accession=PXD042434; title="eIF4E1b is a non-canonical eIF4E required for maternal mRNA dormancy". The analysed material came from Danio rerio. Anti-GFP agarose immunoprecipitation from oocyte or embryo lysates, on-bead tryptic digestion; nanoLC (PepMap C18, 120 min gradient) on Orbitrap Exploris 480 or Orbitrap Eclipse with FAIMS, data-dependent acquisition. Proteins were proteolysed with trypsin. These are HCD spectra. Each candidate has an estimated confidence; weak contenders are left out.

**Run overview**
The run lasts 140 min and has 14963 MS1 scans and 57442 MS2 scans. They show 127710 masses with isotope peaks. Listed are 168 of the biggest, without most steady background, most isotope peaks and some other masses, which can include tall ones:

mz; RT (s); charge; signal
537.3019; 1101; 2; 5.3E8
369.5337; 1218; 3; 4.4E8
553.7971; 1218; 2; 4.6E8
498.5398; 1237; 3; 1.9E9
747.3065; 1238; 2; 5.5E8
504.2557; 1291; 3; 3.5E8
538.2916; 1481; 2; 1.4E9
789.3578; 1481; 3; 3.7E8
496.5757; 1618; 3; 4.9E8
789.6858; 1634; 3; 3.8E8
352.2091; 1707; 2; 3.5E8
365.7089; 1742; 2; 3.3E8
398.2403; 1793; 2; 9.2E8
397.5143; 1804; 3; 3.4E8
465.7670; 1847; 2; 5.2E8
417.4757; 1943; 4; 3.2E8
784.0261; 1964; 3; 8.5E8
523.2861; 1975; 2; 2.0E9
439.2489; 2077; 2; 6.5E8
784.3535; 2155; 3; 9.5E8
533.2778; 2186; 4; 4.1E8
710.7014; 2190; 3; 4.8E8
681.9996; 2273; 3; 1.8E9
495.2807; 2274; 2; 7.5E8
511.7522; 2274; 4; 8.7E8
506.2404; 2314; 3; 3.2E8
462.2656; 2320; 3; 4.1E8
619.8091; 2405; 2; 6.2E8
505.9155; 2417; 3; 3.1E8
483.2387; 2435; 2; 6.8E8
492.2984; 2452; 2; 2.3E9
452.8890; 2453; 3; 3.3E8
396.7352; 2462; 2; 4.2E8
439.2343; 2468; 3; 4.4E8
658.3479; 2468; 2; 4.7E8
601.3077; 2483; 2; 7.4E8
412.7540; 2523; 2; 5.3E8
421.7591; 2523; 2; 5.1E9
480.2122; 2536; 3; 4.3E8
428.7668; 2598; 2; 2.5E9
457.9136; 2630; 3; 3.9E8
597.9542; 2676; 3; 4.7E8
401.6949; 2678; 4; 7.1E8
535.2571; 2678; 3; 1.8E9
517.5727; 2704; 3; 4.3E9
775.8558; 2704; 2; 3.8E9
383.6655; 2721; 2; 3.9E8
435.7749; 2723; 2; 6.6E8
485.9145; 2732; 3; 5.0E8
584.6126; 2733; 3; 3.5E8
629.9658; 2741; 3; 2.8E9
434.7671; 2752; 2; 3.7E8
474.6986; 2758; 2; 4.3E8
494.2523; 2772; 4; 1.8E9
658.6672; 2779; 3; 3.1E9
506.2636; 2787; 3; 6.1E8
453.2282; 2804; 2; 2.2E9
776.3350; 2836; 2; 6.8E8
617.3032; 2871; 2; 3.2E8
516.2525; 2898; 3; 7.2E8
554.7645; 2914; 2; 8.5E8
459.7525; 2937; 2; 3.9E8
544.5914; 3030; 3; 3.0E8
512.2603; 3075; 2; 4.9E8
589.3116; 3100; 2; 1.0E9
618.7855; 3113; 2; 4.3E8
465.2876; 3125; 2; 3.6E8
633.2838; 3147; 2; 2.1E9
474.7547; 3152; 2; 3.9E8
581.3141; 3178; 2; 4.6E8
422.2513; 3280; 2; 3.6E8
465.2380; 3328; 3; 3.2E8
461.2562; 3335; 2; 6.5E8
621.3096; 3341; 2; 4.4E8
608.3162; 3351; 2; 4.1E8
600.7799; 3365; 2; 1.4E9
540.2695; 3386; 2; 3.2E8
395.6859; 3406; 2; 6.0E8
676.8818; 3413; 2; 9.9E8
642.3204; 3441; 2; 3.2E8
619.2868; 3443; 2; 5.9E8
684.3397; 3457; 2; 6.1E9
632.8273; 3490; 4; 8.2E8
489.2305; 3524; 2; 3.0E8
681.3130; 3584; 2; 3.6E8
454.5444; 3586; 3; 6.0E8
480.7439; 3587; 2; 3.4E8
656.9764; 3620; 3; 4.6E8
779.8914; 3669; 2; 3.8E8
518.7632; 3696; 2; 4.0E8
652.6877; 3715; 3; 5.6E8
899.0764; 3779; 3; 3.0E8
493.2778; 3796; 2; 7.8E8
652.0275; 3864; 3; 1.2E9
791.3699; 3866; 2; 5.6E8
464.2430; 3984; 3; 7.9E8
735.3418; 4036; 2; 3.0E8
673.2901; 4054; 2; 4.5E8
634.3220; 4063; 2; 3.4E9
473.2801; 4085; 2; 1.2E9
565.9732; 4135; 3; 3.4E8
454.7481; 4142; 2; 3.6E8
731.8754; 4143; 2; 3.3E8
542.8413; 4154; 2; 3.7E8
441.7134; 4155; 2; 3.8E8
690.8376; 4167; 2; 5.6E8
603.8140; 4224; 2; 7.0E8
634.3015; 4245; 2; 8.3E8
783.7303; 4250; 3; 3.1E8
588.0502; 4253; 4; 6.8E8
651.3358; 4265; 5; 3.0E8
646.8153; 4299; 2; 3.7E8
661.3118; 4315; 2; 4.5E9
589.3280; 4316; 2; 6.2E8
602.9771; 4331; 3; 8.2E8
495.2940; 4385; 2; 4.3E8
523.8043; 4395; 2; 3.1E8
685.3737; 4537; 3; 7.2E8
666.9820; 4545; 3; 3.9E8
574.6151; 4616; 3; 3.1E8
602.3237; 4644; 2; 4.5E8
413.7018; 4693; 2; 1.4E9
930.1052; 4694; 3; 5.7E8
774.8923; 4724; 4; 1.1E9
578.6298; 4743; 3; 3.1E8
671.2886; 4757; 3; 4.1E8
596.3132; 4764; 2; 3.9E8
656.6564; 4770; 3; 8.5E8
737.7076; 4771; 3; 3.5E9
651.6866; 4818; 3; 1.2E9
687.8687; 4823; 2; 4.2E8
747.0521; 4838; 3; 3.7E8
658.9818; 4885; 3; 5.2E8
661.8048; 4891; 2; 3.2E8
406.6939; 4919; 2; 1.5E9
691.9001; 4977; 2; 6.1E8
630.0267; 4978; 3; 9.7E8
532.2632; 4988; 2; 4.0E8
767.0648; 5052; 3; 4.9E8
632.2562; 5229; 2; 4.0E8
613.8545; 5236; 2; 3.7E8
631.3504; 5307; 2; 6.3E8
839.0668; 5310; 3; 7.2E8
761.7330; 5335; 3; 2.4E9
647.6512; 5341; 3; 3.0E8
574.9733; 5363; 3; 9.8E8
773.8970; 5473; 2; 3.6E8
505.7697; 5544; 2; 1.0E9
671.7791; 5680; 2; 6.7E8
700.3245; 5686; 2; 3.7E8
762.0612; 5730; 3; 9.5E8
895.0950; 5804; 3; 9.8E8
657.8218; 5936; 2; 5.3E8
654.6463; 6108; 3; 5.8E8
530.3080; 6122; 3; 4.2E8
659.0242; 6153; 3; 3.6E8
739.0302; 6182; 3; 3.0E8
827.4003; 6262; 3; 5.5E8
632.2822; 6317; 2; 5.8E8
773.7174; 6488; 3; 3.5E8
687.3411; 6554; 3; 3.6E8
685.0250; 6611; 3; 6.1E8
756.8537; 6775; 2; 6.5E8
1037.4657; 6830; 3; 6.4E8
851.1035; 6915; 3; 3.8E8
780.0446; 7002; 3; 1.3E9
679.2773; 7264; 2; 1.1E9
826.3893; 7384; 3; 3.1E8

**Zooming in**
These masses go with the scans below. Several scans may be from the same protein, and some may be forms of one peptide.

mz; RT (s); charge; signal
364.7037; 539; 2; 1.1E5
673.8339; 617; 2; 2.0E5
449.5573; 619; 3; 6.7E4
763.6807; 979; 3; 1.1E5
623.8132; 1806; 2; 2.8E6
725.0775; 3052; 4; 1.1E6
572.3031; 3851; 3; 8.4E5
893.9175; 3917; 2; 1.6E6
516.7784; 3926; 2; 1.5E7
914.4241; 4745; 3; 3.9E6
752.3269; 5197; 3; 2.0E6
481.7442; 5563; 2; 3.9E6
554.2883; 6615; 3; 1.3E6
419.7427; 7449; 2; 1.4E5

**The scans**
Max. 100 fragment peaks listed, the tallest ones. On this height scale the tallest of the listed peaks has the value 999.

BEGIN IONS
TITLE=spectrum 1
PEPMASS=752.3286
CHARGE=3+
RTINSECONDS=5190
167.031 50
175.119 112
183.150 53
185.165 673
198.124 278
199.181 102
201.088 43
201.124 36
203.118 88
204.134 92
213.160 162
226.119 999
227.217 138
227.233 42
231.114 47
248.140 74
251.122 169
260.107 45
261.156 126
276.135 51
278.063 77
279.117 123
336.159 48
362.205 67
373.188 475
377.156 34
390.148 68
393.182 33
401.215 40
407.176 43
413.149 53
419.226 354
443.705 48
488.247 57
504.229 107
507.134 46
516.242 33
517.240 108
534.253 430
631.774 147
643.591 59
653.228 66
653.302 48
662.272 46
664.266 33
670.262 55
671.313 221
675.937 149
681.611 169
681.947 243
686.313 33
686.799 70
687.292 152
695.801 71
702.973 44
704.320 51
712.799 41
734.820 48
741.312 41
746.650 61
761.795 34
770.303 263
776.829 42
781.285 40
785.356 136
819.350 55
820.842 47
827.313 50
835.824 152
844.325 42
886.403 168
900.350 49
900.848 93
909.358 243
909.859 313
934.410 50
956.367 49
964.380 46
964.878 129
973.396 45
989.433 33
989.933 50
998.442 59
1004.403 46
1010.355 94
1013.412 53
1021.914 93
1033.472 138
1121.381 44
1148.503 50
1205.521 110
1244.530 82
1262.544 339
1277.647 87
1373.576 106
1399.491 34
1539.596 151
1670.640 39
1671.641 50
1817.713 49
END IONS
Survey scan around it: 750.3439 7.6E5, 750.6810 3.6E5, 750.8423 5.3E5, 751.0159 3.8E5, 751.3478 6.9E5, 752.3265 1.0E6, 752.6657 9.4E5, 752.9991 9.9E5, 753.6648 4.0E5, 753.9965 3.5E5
Suggested sequence: VIPQFMC[+45.9877]QGGDFTNHN[+0.9840]GTGGK - strong
Protein: Peptidyl-prolyl cis-trans isomerase (ppiab, Q6PC53)
Peak annotations: 185.165 = a2, 198.124 = PQ-CO internal, 204.134 = y2, 213.160 = b2, 226.119 = PQ internal, 248.140 = QF-CO internal, 251.122 = FM-CO internal, 261.156 = y3, 276.135 = QF internal, 278.063 = C[+45.9877]Q internal, 279.117 = FM internal, 336.159 = y7²⁺, 362.205 = y4, 373.188 = PQF internal, 393.182 = y8²⁺, 401.215 = y5-H2O, 407.176 = QFM internal, 419.226 = y5, 443.705 = y9²⁺, 504.229 = PQFM internal, 516.242 = y6-H2O, 517.240 = y10²⁺, 534.253 = y6, 631.774 = y13²⁺, 653.228 = PQFMC[+45.9877] internal, 653.302 = y7-H2O, 671.313 = y7, 681.611 = y19³⁺, 681.947 = y19³⁺ 13C, 686.799 = y14-H2O²⁺, 687.292 = y14-NH3²⁺, 695.801 = y14²⁺, 746.650 = parent-NH3³⁺, 761.795 = y15-NH3²⁺, 770.303 = y15²⁺, 781.285 = PQFMC[+45.9877]Q internal, 785.356 = y8, 827.313 = y16-NH3²⁺, 835.824 = y16²⁺, 886.403 = y9, 900.350 = y17-H2O²⁺, 900.848 = y17-NH3²⁺, 909.358 = y17²⁺, 909.859 = y17²⁺ 13C, 964.380 = y18-H2O²⁺, 964.878 = y18-NH3²⁺, 973.396 = y18²⁺, 1021.914 = y19²⁺, 1033.472 = y10, 1148.503 = y11, 1205.521 = y12, 1244.530 = y13-H2O, 1262.544 = y13, 1373.576 = y14-NH3, 1539.596 = y15, 1670.640 = y16, 1671.641 = y16 13C, 1817.713 = y17

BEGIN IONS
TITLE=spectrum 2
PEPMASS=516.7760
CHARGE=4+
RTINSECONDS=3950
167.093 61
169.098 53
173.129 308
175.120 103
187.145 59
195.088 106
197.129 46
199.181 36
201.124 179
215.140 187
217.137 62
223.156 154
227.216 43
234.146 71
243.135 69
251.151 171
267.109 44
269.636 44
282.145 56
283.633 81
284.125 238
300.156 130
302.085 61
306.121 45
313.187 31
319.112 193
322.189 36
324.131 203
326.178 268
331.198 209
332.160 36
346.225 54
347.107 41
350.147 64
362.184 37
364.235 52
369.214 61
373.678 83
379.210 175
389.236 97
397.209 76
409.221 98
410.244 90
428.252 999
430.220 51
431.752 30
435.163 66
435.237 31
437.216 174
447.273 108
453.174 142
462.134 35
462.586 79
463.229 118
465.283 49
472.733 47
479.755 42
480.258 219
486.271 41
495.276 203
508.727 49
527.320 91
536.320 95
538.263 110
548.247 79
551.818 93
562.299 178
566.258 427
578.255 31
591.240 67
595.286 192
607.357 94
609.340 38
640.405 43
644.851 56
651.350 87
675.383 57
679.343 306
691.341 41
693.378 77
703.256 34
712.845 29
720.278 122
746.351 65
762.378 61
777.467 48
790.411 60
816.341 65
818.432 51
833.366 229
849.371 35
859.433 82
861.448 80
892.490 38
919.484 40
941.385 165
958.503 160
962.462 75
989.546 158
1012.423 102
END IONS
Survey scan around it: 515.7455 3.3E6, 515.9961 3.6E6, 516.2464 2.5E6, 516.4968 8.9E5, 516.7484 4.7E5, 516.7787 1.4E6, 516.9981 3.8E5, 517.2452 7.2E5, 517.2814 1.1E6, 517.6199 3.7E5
Suggested sequence: LEGHELPADLPDHLVPPSK - very strong
Protein: EH domain-containing protein 1 (ehd1b, Q66HW2)
Peak annotations: 215.140 = a2, 234.146 = y2, 243.135 = b2, 282.145 = b3-H2O, 283.633 = b5²⁺, 284.125 = PAD internal, 300.156 = b3, 306.121 = EGH-H2O internal, 313.187 = y3-H2O, 324.131 = EGH internal, 331.198 = y3, 350.147 = PDH internal, 389.236 = y7²⁺, 397.209 = LPAD internal, 409.221 = a4, 410.244 = y4-H2O, 428.252 = y4, 437.216 = b4, 447.273 = HLVP internal, 453.174 = EGHE internal, 462.586 = y13³⁺, 463.229 = LPDH internal, 472.733 = b9-H2O²⁺, 486.271 = y9-H2O²⁺, 495.276 = y9²⁺, 527.320 = y5, 538.263 = a5, 548.247 = b5-H2O, 551.818 = y10²⁺, 562.299 = PDHLV internal, 566.258 = b5, 640.405 = y6, 644.851 = y12²⁺, 651.350 = a6, 679.343 = b6, 693.378 = y13²⁺, 712.845 = b13²⁺, 777.467 = y7, 892.490 = y8, 962.462 = b9, 989.546 = y9

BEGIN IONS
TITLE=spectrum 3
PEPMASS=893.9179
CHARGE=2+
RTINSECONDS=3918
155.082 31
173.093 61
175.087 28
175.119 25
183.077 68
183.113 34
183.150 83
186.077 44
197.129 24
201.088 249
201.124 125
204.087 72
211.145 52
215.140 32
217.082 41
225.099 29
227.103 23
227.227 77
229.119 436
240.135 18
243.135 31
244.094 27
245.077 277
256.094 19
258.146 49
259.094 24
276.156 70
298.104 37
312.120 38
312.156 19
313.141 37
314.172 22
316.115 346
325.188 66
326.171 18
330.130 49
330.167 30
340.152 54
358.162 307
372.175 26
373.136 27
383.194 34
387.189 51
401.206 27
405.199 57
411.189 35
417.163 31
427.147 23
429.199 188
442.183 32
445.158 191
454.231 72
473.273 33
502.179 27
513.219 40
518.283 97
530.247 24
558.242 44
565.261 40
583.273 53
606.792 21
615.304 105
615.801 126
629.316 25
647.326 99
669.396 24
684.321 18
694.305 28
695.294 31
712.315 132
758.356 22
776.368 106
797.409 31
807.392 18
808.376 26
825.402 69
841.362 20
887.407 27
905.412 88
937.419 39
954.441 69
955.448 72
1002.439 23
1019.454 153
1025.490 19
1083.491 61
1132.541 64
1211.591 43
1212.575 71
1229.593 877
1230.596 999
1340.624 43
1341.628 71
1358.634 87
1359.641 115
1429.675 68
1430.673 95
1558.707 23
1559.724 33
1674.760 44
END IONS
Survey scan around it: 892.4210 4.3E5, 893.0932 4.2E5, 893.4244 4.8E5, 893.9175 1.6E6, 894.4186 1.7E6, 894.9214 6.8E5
Suggested sequence: IDEAEPLNEEELEEK - very strong
Protein: SWI/SNF-related matrix-associated actin-dependent regulator of chromatin subfamily A member 5 (smarca5, B8A552)
Peak annotations: 173.093 = EA-CO internal, 183.077 = EA-H2O internal, 183.150 = PL-CO internal, 201.088 = EA internal, 201.124 = a2, 211.145 = PL internal, 215.140 = EL-CO internal, 217.082 = DE-CO internal, 227.103 = EP internal, 229.119 = b2, 243.135 = EL internal, 244.094 = NE internal, 245.077 = DE internal, 258.146 = y2-H2O, 259.094 = EE internal, 276.156 = y2, 298.104 = DEA-H2O internal, 312.120 = EAE-H2O internal, 316.115 = DEA internal, 325.188 = PLN internal, 330.130 = EAE internal, 330.167 = a3, 340.152 = b3-H2O, 358.162 = b3, 372.175 = EEL internal, 373.136 = NEE internal, 387.189 = y3-H2O, 401.206 = a4, 405.199 = y3, 411.189 = b4-H2O, 429.199 = b4, 445.158 = DEAE internal, 454.231 = EPLN internal, 502.179 = NEEE internal, 518.283 = y4, 530.247 = a5, 558.242 = b5, 583.273 = PLNEE internal, 606.792 = y10-NH3²⁺, 615.304 = y10²⁺, 615.801 = y10²⁺ 13C, 629.316 = y5-H2O, 647.326 = y5, 712.315 = PLNEEE internal, 758.356 = y6-H2O, 776.368 = y6, 887.407 = y7-H2O, 905.412 = y7, 1019.454 = y8, 1132.541 = y9, 1211.591 = y10-H2O, 1212.575 = y10-NH3, 1229.593 = y10, 1230.596 = y10 13C, 1340.624 = y11-H2O, 1358.634 = y11, 1359.641 = y11 13C, 1429.675 = y12, 1430.673 = y12 13C, 1558.707 = y13

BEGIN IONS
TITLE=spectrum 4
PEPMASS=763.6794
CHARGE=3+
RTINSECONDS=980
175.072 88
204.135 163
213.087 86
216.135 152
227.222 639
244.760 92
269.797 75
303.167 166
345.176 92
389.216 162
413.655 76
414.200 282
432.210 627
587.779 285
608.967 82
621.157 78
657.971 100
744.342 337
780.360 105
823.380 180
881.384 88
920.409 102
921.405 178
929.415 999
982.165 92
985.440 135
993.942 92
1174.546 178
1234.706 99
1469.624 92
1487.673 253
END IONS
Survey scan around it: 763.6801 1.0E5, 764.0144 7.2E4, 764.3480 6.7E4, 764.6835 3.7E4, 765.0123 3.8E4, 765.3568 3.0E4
Suggested sequence: SSKEPDSAPTDSRPNSEDGQGK - strong
Protein: ADP-ribose glycohydrolase MACROD2 isoform X1 (macrod2, A0A8M6Z9J2)
Peak annotations: 175.072 = b2, 204.135 = y2, 213.087 = PD internal, 216.135 = SK internal, 303.167 = b3, 345.176 = SKE internal, 389.216 = y4, 414.200 = b4-H2O, 432.210 = b4, 587.779 = y11²⁺, 744.342 = y14²⁺, 823.380 = y16²⁺, 920.409 = y18-H2O²⁺, 929.415 = y18²⁺, 993.942 = y19²⁺, 1174.546 = y11, 1487.673 = y14

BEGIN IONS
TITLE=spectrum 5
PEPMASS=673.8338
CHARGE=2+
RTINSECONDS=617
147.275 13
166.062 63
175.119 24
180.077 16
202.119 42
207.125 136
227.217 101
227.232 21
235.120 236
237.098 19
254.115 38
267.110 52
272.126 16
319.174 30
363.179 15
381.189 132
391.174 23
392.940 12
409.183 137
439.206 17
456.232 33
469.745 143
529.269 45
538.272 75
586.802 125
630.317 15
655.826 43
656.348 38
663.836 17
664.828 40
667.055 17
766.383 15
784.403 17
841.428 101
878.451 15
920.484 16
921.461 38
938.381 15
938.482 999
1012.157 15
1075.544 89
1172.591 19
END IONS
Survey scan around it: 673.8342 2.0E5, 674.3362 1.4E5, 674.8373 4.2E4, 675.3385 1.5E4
Suggested sequence: SSPHPGQSIHGSR - very strong
Protein: Crk-like protein (crkl, Q6PH06)
Peak annotations: 175.119 = y1, 207.125 = PH-CO internal, 235.120 = PH internal, 254.115 = b3-H2O, 272.126 = b3, 319.174 = y3, 381.189 = a4, 391.174 = b4-H2O, 409.183 = b4, 439.206 = y4-NH3, 456.232 = y4, 469.745 = y9²⁺, 529.269 = y10-H2O²⁺, 538.272 = y10²⁺, 586.802 = y11²⁺, 630.317 = y12²⁺, 656.348 = y6, 664.828 = parent-H2O²⁺, 784.403 = y7, 841.428 = y8, 921.461 = y9-NH3, 938.482 = y9, 1075.544 = y10, 1172.591 = y11

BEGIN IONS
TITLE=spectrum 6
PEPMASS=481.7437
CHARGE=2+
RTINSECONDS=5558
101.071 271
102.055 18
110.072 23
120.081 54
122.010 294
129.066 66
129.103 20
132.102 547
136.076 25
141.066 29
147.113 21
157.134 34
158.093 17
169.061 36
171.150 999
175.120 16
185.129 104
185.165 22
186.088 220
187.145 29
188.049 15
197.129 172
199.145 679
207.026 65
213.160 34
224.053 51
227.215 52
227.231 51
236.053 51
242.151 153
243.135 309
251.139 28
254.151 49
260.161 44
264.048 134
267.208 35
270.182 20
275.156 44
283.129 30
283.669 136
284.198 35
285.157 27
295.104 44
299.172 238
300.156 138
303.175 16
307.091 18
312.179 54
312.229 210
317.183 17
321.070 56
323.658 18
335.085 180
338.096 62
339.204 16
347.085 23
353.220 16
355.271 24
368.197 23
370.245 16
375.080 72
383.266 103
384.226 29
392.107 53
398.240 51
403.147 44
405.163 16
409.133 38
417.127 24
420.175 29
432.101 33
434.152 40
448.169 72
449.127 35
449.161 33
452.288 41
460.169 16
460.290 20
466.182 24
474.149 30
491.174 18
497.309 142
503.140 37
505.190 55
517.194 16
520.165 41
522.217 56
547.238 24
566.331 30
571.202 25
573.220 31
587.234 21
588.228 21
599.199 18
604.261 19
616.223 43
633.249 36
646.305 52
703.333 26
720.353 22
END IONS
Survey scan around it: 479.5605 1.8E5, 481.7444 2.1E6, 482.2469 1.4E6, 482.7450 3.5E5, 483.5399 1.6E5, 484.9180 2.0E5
Suggested sequence: VVIANC[+45.9877]GQL - strong
Protein: Peptidyl-prolyl cis-trans isomerase (ppiab, Q6PC53)
Peak annotations: 101.071 = imm. Q, 132.102 = y1, 157.134 = IA-CO internal, 158.093 = AN-CO internal, 171.150 = a2, 185.129 = IA internal, 185.165 = VI-CO internal, 186.088 = AN internal, 199.145 = b2, 207.026 = C[+45.9877]G internal, 213.160 = VI internal, 236.053 = NC[+45.9877]-CO internal, 242.151 = y2-H2O, 243.135 = y2-NH3, 260.161 = y2, 264.048 = NC[+45.9877] internal, 284.198 = VIA internal, 299.172 = y3-H2O, 300.156 = y3-NH3, 312.229 = b3, 317.183 = y3, 321.070 = NC[+45.9877]G internal, 335.085 = ANC[+45.9877] internal, 355.271 = a4, 383.266 = b4, 392.107 = ANC[+45.9877]G internal, 398.240 = VIAN internal, 448.169 = y4-H2O, 449.127 = NC[+45.9877]GQ internal, 466.182 = y4, 497.309 = b5, 646.305 = b6, 703.333 = b7

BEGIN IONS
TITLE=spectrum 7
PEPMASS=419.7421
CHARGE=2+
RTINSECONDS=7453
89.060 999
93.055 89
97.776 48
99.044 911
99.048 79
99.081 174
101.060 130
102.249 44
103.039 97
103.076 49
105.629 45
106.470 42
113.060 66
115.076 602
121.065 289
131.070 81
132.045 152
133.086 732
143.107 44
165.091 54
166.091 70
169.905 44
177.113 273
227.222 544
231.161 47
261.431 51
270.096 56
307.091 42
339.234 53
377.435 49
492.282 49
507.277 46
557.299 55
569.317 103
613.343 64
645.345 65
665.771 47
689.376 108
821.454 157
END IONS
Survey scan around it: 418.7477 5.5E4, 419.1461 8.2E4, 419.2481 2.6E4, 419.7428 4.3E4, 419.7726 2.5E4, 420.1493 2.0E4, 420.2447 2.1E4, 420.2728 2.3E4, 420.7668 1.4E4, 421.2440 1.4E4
Suggested sequence: no confident match

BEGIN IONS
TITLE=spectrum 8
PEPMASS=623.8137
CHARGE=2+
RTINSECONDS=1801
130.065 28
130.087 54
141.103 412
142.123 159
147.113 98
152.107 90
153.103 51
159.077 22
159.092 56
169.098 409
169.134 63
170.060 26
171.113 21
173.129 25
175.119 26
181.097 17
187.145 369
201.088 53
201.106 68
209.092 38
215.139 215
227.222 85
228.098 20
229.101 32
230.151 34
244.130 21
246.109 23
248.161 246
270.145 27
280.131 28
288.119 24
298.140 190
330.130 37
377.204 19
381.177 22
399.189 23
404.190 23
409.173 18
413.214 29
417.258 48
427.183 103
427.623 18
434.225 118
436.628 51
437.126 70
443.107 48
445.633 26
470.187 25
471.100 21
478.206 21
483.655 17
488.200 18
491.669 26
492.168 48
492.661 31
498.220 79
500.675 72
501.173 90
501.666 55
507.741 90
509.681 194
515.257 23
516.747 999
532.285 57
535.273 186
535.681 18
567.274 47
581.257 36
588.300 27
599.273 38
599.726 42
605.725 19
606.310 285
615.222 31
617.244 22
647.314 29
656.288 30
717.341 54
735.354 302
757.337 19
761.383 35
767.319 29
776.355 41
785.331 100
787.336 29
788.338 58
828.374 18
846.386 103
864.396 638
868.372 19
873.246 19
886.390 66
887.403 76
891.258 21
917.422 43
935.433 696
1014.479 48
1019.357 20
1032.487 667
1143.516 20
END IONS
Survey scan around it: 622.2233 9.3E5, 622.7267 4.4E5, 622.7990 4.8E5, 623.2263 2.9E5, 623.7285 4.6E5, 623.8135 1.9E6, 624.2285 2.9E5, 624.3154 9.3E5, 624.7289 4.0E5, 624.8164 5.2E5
Suggested sequence: LTPAEEATGETK - very strong
Protein: Solute carrier family 43 member 1a (slc43a1a, F2Z4V7)
Peak annotations: 130.087 = y1-NH3, 141.103 = PA-CO internal, 147.113 = y1, 159.077 = TG internal, 169.098 = PA internal, 187.145 = a2, 201.088 = AE internal, 215.139 = b2, 230.151 = y2-H2O, 248.161 = y2, 270.145 = TPA internal, 280.131 = PAE-H2O internal, 288.119 = TGE internal, 298.140 = PAE internal, 330.130 = AEE internal, 377.204 = y3, 399.189 = TPAE internal, 427.183 = PAEE internal, 434.225 = y4, 498.220 = PAEEA internal, 507.741 = y10-H2O²⁺, 516.747 = y10²⁺, 535.273 = y5, 567.274 = y11²⁺, 588.300 = y6-H2O, 606.310 = y6, 717.341 = y7-H2O, 735.354 = y7, 846.386 = y8-H2O, 864.396 = y8, 917.422 = y9-H2O, 935.433 = y9, 1014.479 = y10-H2O, 1032.487 = y10

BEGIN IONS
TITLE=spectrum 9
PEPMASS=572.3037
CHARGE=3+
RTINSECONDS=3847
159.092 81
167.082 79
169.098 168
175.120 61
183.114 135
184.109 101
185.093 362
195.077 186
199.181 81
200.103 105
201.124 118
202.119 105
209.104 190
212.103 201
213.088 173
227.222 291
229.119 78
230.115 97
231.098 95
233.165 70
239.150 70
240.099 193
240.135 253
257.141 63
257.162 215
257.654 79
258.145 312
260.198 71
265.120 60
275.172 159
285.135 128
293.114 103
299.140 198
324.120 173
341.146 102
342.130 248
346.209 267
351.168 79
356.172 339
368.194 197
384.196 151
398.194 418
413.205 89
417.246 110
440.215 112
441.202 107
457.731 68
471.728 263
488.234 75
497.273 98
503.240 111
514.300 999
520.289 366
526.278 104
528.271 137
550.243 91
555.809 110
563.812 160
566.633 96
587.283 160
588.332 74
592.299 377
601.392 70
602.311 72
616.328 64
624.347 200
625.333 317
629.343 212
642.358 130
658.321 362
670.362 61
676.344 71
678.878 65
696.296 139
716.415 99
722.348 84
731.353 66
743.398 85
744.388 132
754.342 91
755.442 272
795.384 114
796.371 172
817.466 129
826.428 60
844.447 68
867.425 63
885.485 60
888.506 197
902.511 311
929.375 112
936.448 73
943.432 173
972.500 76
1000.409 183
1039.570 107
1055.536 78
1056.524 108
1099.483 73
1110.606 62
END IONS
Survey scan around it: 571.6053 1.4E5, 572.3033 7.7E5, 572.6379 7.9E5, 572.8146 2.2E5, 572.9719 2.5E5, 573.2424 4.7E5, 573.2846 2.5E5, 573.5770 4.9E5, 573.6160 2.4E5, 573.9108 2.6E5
Suggested sequence: QTEVFAHFIQPAAQK - very strong
Protein: SWI/SNF-related matrix-associated actin-dependent regulator of chromatin subfamily A member 5 (smarca5, B8A552)
Peak annotations: 169.098 = PA internal, 200.103 = AQ internal, 201.124 = EV-CO internal, 202.119 = a2, 209.104 = AH internal, 212.103 = b2-H2O, 213.088 = b2-NH3, 229.119 = EV internal, 230.115 = b2, 231.098 = TE internal, 240.135 = PAA internal, 257.141 = HF-CO internal, 257.162 = y2-H2O, 257.654 = y5²⁺, 258.145 = y2-NH3, 275.172 = y2, 285.135 = HF internal, 341.146 = b3-H2O, 342.130 = b3-NH3, 346.209 = y3, 356.172 = FAH internal, 368.194 = QPAA internal, 398.194 = b7-H2O²⁺, 417.246 = y4, 440.215 = b4-H2O, 441.202 = b4-NH3, 471.728 = b8-H2O²⁺, 497.273 = y5-NH3, 503.240 = FAHF internal, 514.300 = y5, 520.289 = y9²⁺, 526.278 = HFIQ internal, 528.271 = b9-H2O²⁺, 555.809 = y10²⁺, 566.633 = parent-NH3³⁺, 587.283 = b5-H2O, 592.299 = b10-H2O²⁺, 625.333 = y6-NH3, 629.343 = y11²⁺, 642.358 = y6, 658.321 = b6-H2O, 670.362 = y12-NH3²⁺, 676.344 = b12-H2O²⁺, 678.878 = y12²⁺, 743.398 = y13²⁺, 755.442 = y7, 795.384 = b7-H2O, 796.371 = b7-NH3, 885.485 = y8-NH3, 902.511 = y8, 943.432 = b8-NH3, 1039.570 = y9, 1055.536 = b9-H2O, 1056.524 = b9-NH3, 1110.606 = y10

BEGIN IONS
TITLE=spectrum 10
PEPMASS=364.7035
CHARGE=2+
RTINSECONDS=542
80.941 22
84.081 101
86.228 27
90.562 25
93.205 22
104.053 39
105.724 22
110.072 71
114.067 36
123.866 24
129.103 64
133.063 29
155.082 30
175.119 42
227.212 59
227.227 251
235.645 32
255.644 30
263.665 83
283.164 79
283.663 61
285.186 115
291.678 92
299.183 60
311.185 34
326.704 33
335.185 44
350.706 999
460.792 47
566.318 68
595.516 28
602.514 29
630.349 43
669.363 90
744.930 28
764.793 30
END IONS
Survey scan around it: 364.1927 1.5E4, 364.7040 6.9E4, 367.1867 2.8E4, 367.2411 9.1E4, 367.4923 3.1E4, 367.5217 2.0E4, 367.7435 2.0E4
Suggested sequence: no peptide assigned

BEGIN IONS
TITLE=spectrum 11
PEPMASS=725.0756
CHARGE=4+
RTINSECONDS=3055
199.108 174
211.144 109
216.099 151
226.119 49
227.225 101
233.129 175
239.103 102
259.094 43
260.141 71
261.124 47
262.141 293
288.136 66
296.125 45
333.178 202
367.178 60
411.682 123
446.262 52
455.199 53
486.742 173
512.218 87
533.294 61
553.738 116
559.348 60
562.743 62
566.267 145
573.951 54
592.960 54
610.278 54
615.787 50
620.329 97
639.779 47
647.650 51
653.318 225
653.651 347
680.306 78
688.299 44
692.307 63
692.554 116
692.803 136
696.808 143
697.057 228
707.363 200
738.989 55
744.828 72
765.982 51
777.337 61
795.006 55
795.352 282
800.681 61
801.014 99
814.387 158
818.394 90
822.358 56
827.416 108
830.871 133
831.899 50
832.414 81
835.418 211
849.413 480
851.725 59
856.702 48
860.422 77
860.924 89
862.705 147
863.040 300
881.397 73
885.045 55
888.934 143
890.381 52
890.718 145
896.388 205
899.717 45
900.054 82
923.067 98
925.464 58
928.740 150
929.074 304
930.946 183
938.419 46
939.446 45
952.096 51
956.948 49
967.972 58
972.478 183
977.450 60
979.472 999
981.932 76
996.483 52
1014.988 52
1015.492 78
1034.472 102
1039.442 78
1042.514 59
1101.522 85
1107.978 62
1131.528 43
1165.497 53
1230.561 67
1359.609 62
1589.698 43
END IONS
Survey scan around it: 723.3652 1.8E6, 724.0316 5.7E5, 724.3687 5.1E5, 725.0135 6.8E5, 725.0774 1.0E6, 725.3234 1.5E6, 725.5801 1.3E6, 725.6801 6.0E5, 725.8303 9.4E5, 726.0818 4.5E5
Suggested sequence: IPTWANHDSNTATEEEEHQSSSLADK - very strong
Protein: ADP-ribose glycohydrolase MACROD2 isoform X1 (macrod2, A0A8M6Z9J2)
Peak annotations: 211.144 = b2, 262.141 = y2, 333.178 = y3, 446.262 = y4, 486.742 = y9²⁺, 533.294 = y5, 610.278 = b11-H2O²⁺, 615.787 = y11²⁺, 620.329 = y6, 680.306 = y12²⁺, 688.299 = b18³⁺, 696.808 = b13-NH3²⁺, 707.363 = y7, 738.989 = y20³⁺, 744.828 = y13²⁺, 795.352 = y14²⁺, 800.681 = y22³⁺, 801.014 = y22³⁺ 13C, 818.394 = y8-NH3, 822.358 = y15-NH3²⁺, 830.871 = y15²⁺, 835.418 = y8, 862.705 = y23³⁺, 863.040 = y23³⁺ 13C, 881.397 = y16²⁺, 890.381 = b16-NH3²⁺, 896.388 = y24³⁺, 928.740 = y25³⁺, 929.074 = y25³⁺ 13C, 938.419 = y17²⁺, 972.478 = y9, 981.932 = y18²⁺, 1039.442 = y19²⁺, 1101.522 = y10, 1107.978 = y20²⁺, 1230.561 = y11, 1359.609 = y12, 1589.698 = y14

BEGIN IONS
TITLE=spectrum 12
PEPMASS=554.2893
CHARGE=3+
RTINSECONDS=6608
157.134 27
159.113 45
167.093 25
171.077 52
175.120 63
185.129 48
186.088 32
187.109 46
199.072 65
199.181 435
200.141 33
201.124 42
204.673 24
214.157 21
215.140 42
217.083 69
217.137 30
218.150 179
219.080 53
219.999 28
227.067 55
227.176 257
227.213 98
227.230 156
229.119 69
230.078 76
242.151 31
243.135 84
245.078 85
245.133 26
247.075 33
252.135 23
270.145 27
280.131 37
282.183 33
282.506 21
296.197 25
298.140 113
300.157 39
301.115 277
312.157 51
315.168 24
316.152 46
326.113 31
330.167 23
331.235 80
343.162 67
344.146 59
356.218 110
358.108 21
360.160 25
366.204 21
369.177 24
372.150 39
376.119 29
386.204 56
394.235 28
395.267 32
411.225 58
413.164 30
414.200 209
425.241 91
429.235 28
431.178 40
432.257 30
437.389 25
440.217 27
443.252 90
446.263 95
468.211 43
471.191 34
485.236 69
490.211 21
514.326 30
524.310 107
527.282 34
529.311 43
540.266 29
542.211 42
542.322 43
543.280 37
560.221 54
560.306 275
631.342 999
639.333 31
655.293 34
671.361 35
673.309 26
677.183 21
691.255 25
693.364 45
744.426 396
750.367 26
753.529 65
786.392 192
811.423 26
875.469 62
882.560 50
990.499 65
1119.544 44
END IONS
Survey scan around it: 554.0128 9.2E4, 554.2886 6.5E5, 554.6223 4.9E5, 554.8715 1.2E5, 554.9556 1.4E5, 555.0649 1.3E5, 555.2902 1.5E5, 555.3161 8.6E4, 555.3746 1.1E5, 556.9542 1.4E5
Suggested sequence: LLESVEDMLANDIAK - very strong
Protein: EH domain-containing protein 1 (ehd1b, Q66HW2)
Peak annotations: 157.134 = LA-CO internal, 159.113 = SV-CO internal, 185.129 = LA internal, 186.088 = AN internal, 187.109 = SV internal, 199.072 = ES-H2O internal, 199.181 = a2, 200.141 = y2-H2O, 201.124 = y2-NH3, 215.140 = LE-CO internal, 217.083 = ES internal, 217.137 = ML-CO internal, 218.150 = y2, 219.080 = DM-CO internal, 227.067 = ED-H2O internal, 227.176 = b2, 229.119 = VE internal, 230.078 = ND internal, 243.135 = LE internal, 245.078 = ED internal, 245.133 = ML internal, 247.075 = DM internal, 298.140 = ESV-H2O internal, 300.157 = DIA internal, 301.115 = AND internal, 312.157 = LES-H2O internal, 316.152 = ESV internal, 330.167 = LES internal, 331.235 = y3, 343.162 = NDI internal, 344.146 = VED internal, 356.218 = b3, 358.108 = EDM-H2O internal, 360.160 = DML internal, 376.119 = EDM internal, 414.200 = LAND internal, 425.241 = b4-H2O, 429.235 = y4-NH3, 431.178 = SVED internal, 443.252 = b4, 446.263 = y4, 514.326 = a5, 524.310 = b5-H2O, 542.322 = b5, 543.280 = y5-NH3, 560.306 = y5, 631.342 = y6, 671.361 = b6, 744.426 = y7, 786.392 = b7, 875.469 = y8, 990.499 = y9, 1119.544 = y10

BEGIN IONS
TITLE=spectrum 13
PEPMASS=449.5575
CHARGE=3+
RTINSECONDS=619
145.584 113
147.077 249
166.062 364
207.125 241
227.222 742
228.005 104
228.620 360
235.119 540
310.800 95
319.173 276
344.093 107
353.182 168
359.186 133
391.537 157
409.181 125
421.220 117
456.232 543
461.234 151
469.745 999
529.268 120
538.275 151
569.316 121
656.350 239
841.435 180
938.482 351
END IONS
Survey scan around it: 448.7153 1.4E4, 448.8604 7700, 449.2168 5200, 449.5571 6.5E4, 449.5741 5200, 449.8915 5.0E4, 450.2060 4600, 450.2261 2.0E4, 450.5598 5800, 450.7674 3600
The same neutral mass as scan 5, at another charge and at about the same time. Recurring here: scan 5's b4, y3, y4, y6, y8, y9, y9²⁺ and y10²⁺.
Suggested sequence: SSPHPGQSIHGSR - very strong
Protein: Crk-like protein (crkl, Q6PH06)
Peak annotations: 147.077 = a2, 207.125 = PH-CO internal, 228.620 = y4²⁺, 235.119 = PH internal, 319.173 = y3, 359.186 = y10³⁺, 391.537 = y11³⁺, 409.181 = b4, 421.220 = y8²⁺, 456.232 = y4, 461.234 = y9-NH3²⁺, 469.745 = y9²⁺, 529.268 = y10-H2O²⁺, 538.275 = y10²⁺, 569.316 = y5, 656.350 = y6, 841.435 = y8, 938.482 = y9

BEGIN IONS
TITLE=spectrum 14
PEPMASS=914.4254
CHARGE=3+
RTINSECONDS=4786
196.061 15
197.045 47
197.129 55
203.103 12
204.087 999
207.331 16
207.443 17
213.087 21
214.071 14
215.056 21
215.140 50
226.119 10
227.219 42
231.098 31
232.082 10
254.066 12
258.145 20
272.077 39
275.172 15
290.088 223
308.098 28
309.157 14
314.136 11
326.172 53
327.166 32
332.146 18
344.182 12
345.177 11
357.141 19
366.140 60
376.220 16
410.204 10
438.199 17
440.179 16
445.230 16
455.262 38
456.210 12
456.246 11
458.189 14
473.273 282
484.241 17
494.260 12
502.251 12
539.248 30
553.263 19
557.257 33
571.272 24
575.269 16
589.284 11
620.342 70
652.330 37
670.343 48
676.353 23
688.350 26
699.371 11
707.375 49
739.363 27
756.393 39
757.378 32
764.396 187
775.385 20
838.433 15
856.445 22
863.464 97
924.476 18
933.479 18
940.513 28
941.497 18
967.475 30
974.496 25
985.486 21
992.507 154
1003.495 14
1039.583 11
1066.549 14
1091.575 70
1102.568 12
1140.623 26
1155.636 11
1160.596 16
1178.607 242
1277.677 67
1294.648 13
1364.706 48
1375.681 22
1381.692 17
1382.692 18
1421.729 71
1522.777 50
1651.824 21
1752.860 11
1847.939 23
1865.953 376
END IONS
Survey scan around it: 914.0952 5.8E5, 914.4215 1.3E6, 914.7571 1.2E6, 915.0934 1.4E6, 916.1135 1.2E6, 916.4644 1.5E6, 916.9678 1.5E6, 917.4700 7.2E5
Suggested sequence: no confident match

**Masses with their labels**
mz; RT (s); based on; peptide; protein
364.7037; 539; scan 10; not assigned; -
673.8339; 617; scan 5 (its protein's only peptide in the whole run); SSPHPGQSIHGSR; crkl (rests on one peptide)
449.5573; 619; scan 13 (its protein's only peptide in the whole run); SSPHPGQSIHGSR; crkl (rests on one peptide)
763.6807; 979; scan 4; SSKEPDSAPTDSRPNSEDGQGK; macrod2
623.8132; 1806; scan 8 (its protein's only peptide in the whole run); LTPAEEATGETK; slc43a1a (rests on one peptide)
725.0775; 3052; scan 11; IPTWANHDSNTATEEEEHQSSSLADK; macrod2
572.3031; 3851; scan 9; QTEVFAHFIQPAAQK; smarca5
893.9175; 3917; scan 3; IDEAEPLNEEELEEK; smarca5
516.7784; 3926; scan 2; LEGHELPADLPDHLVPPSK; ehd1b
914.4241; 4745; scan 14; not assigned; -
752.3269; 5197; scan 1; VIPQFMC[+45.9877]QGGDFTNHN[+0.9840]GTGGK; ppiab
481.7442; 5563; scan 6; VVIANC[+45.9877]GQL; ppiab
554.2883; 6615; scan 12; LLESVEDMLANDIAK; ehd1b
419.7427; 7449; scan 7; not assigned; -

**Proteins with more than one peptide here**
- Scans 1 and 6: 2 peptides of Peptidyl-prolyl cis-trans isomerase (ppiab, Q6PC53). These scans cover residues 56-76 and 156-164 of its 164 residues.
- Scans 2 and 12: 2 peptides of EH domain-containing protein 1 (ehd1b, Q66HW2). These scans cover residues 377-391 and 511-529 of its 532 residues.
- Scans 3 and 9: 2 peptides of SWI/SNF-related matrix-associated actin-dependent regulator of chromatin subfamily A member 5 (smarca5, B8A552). These scans cover residues 81-95 and 802-816 of its 1035 residues.
- Scans 4 and 11: 2 peptides of ADP-ribose glycohydrolase MACROD2 isoform X1 (macrod2, A0A8M6Z9J2). These scans cover residues 37-62 and 438-459 of its 464 residues.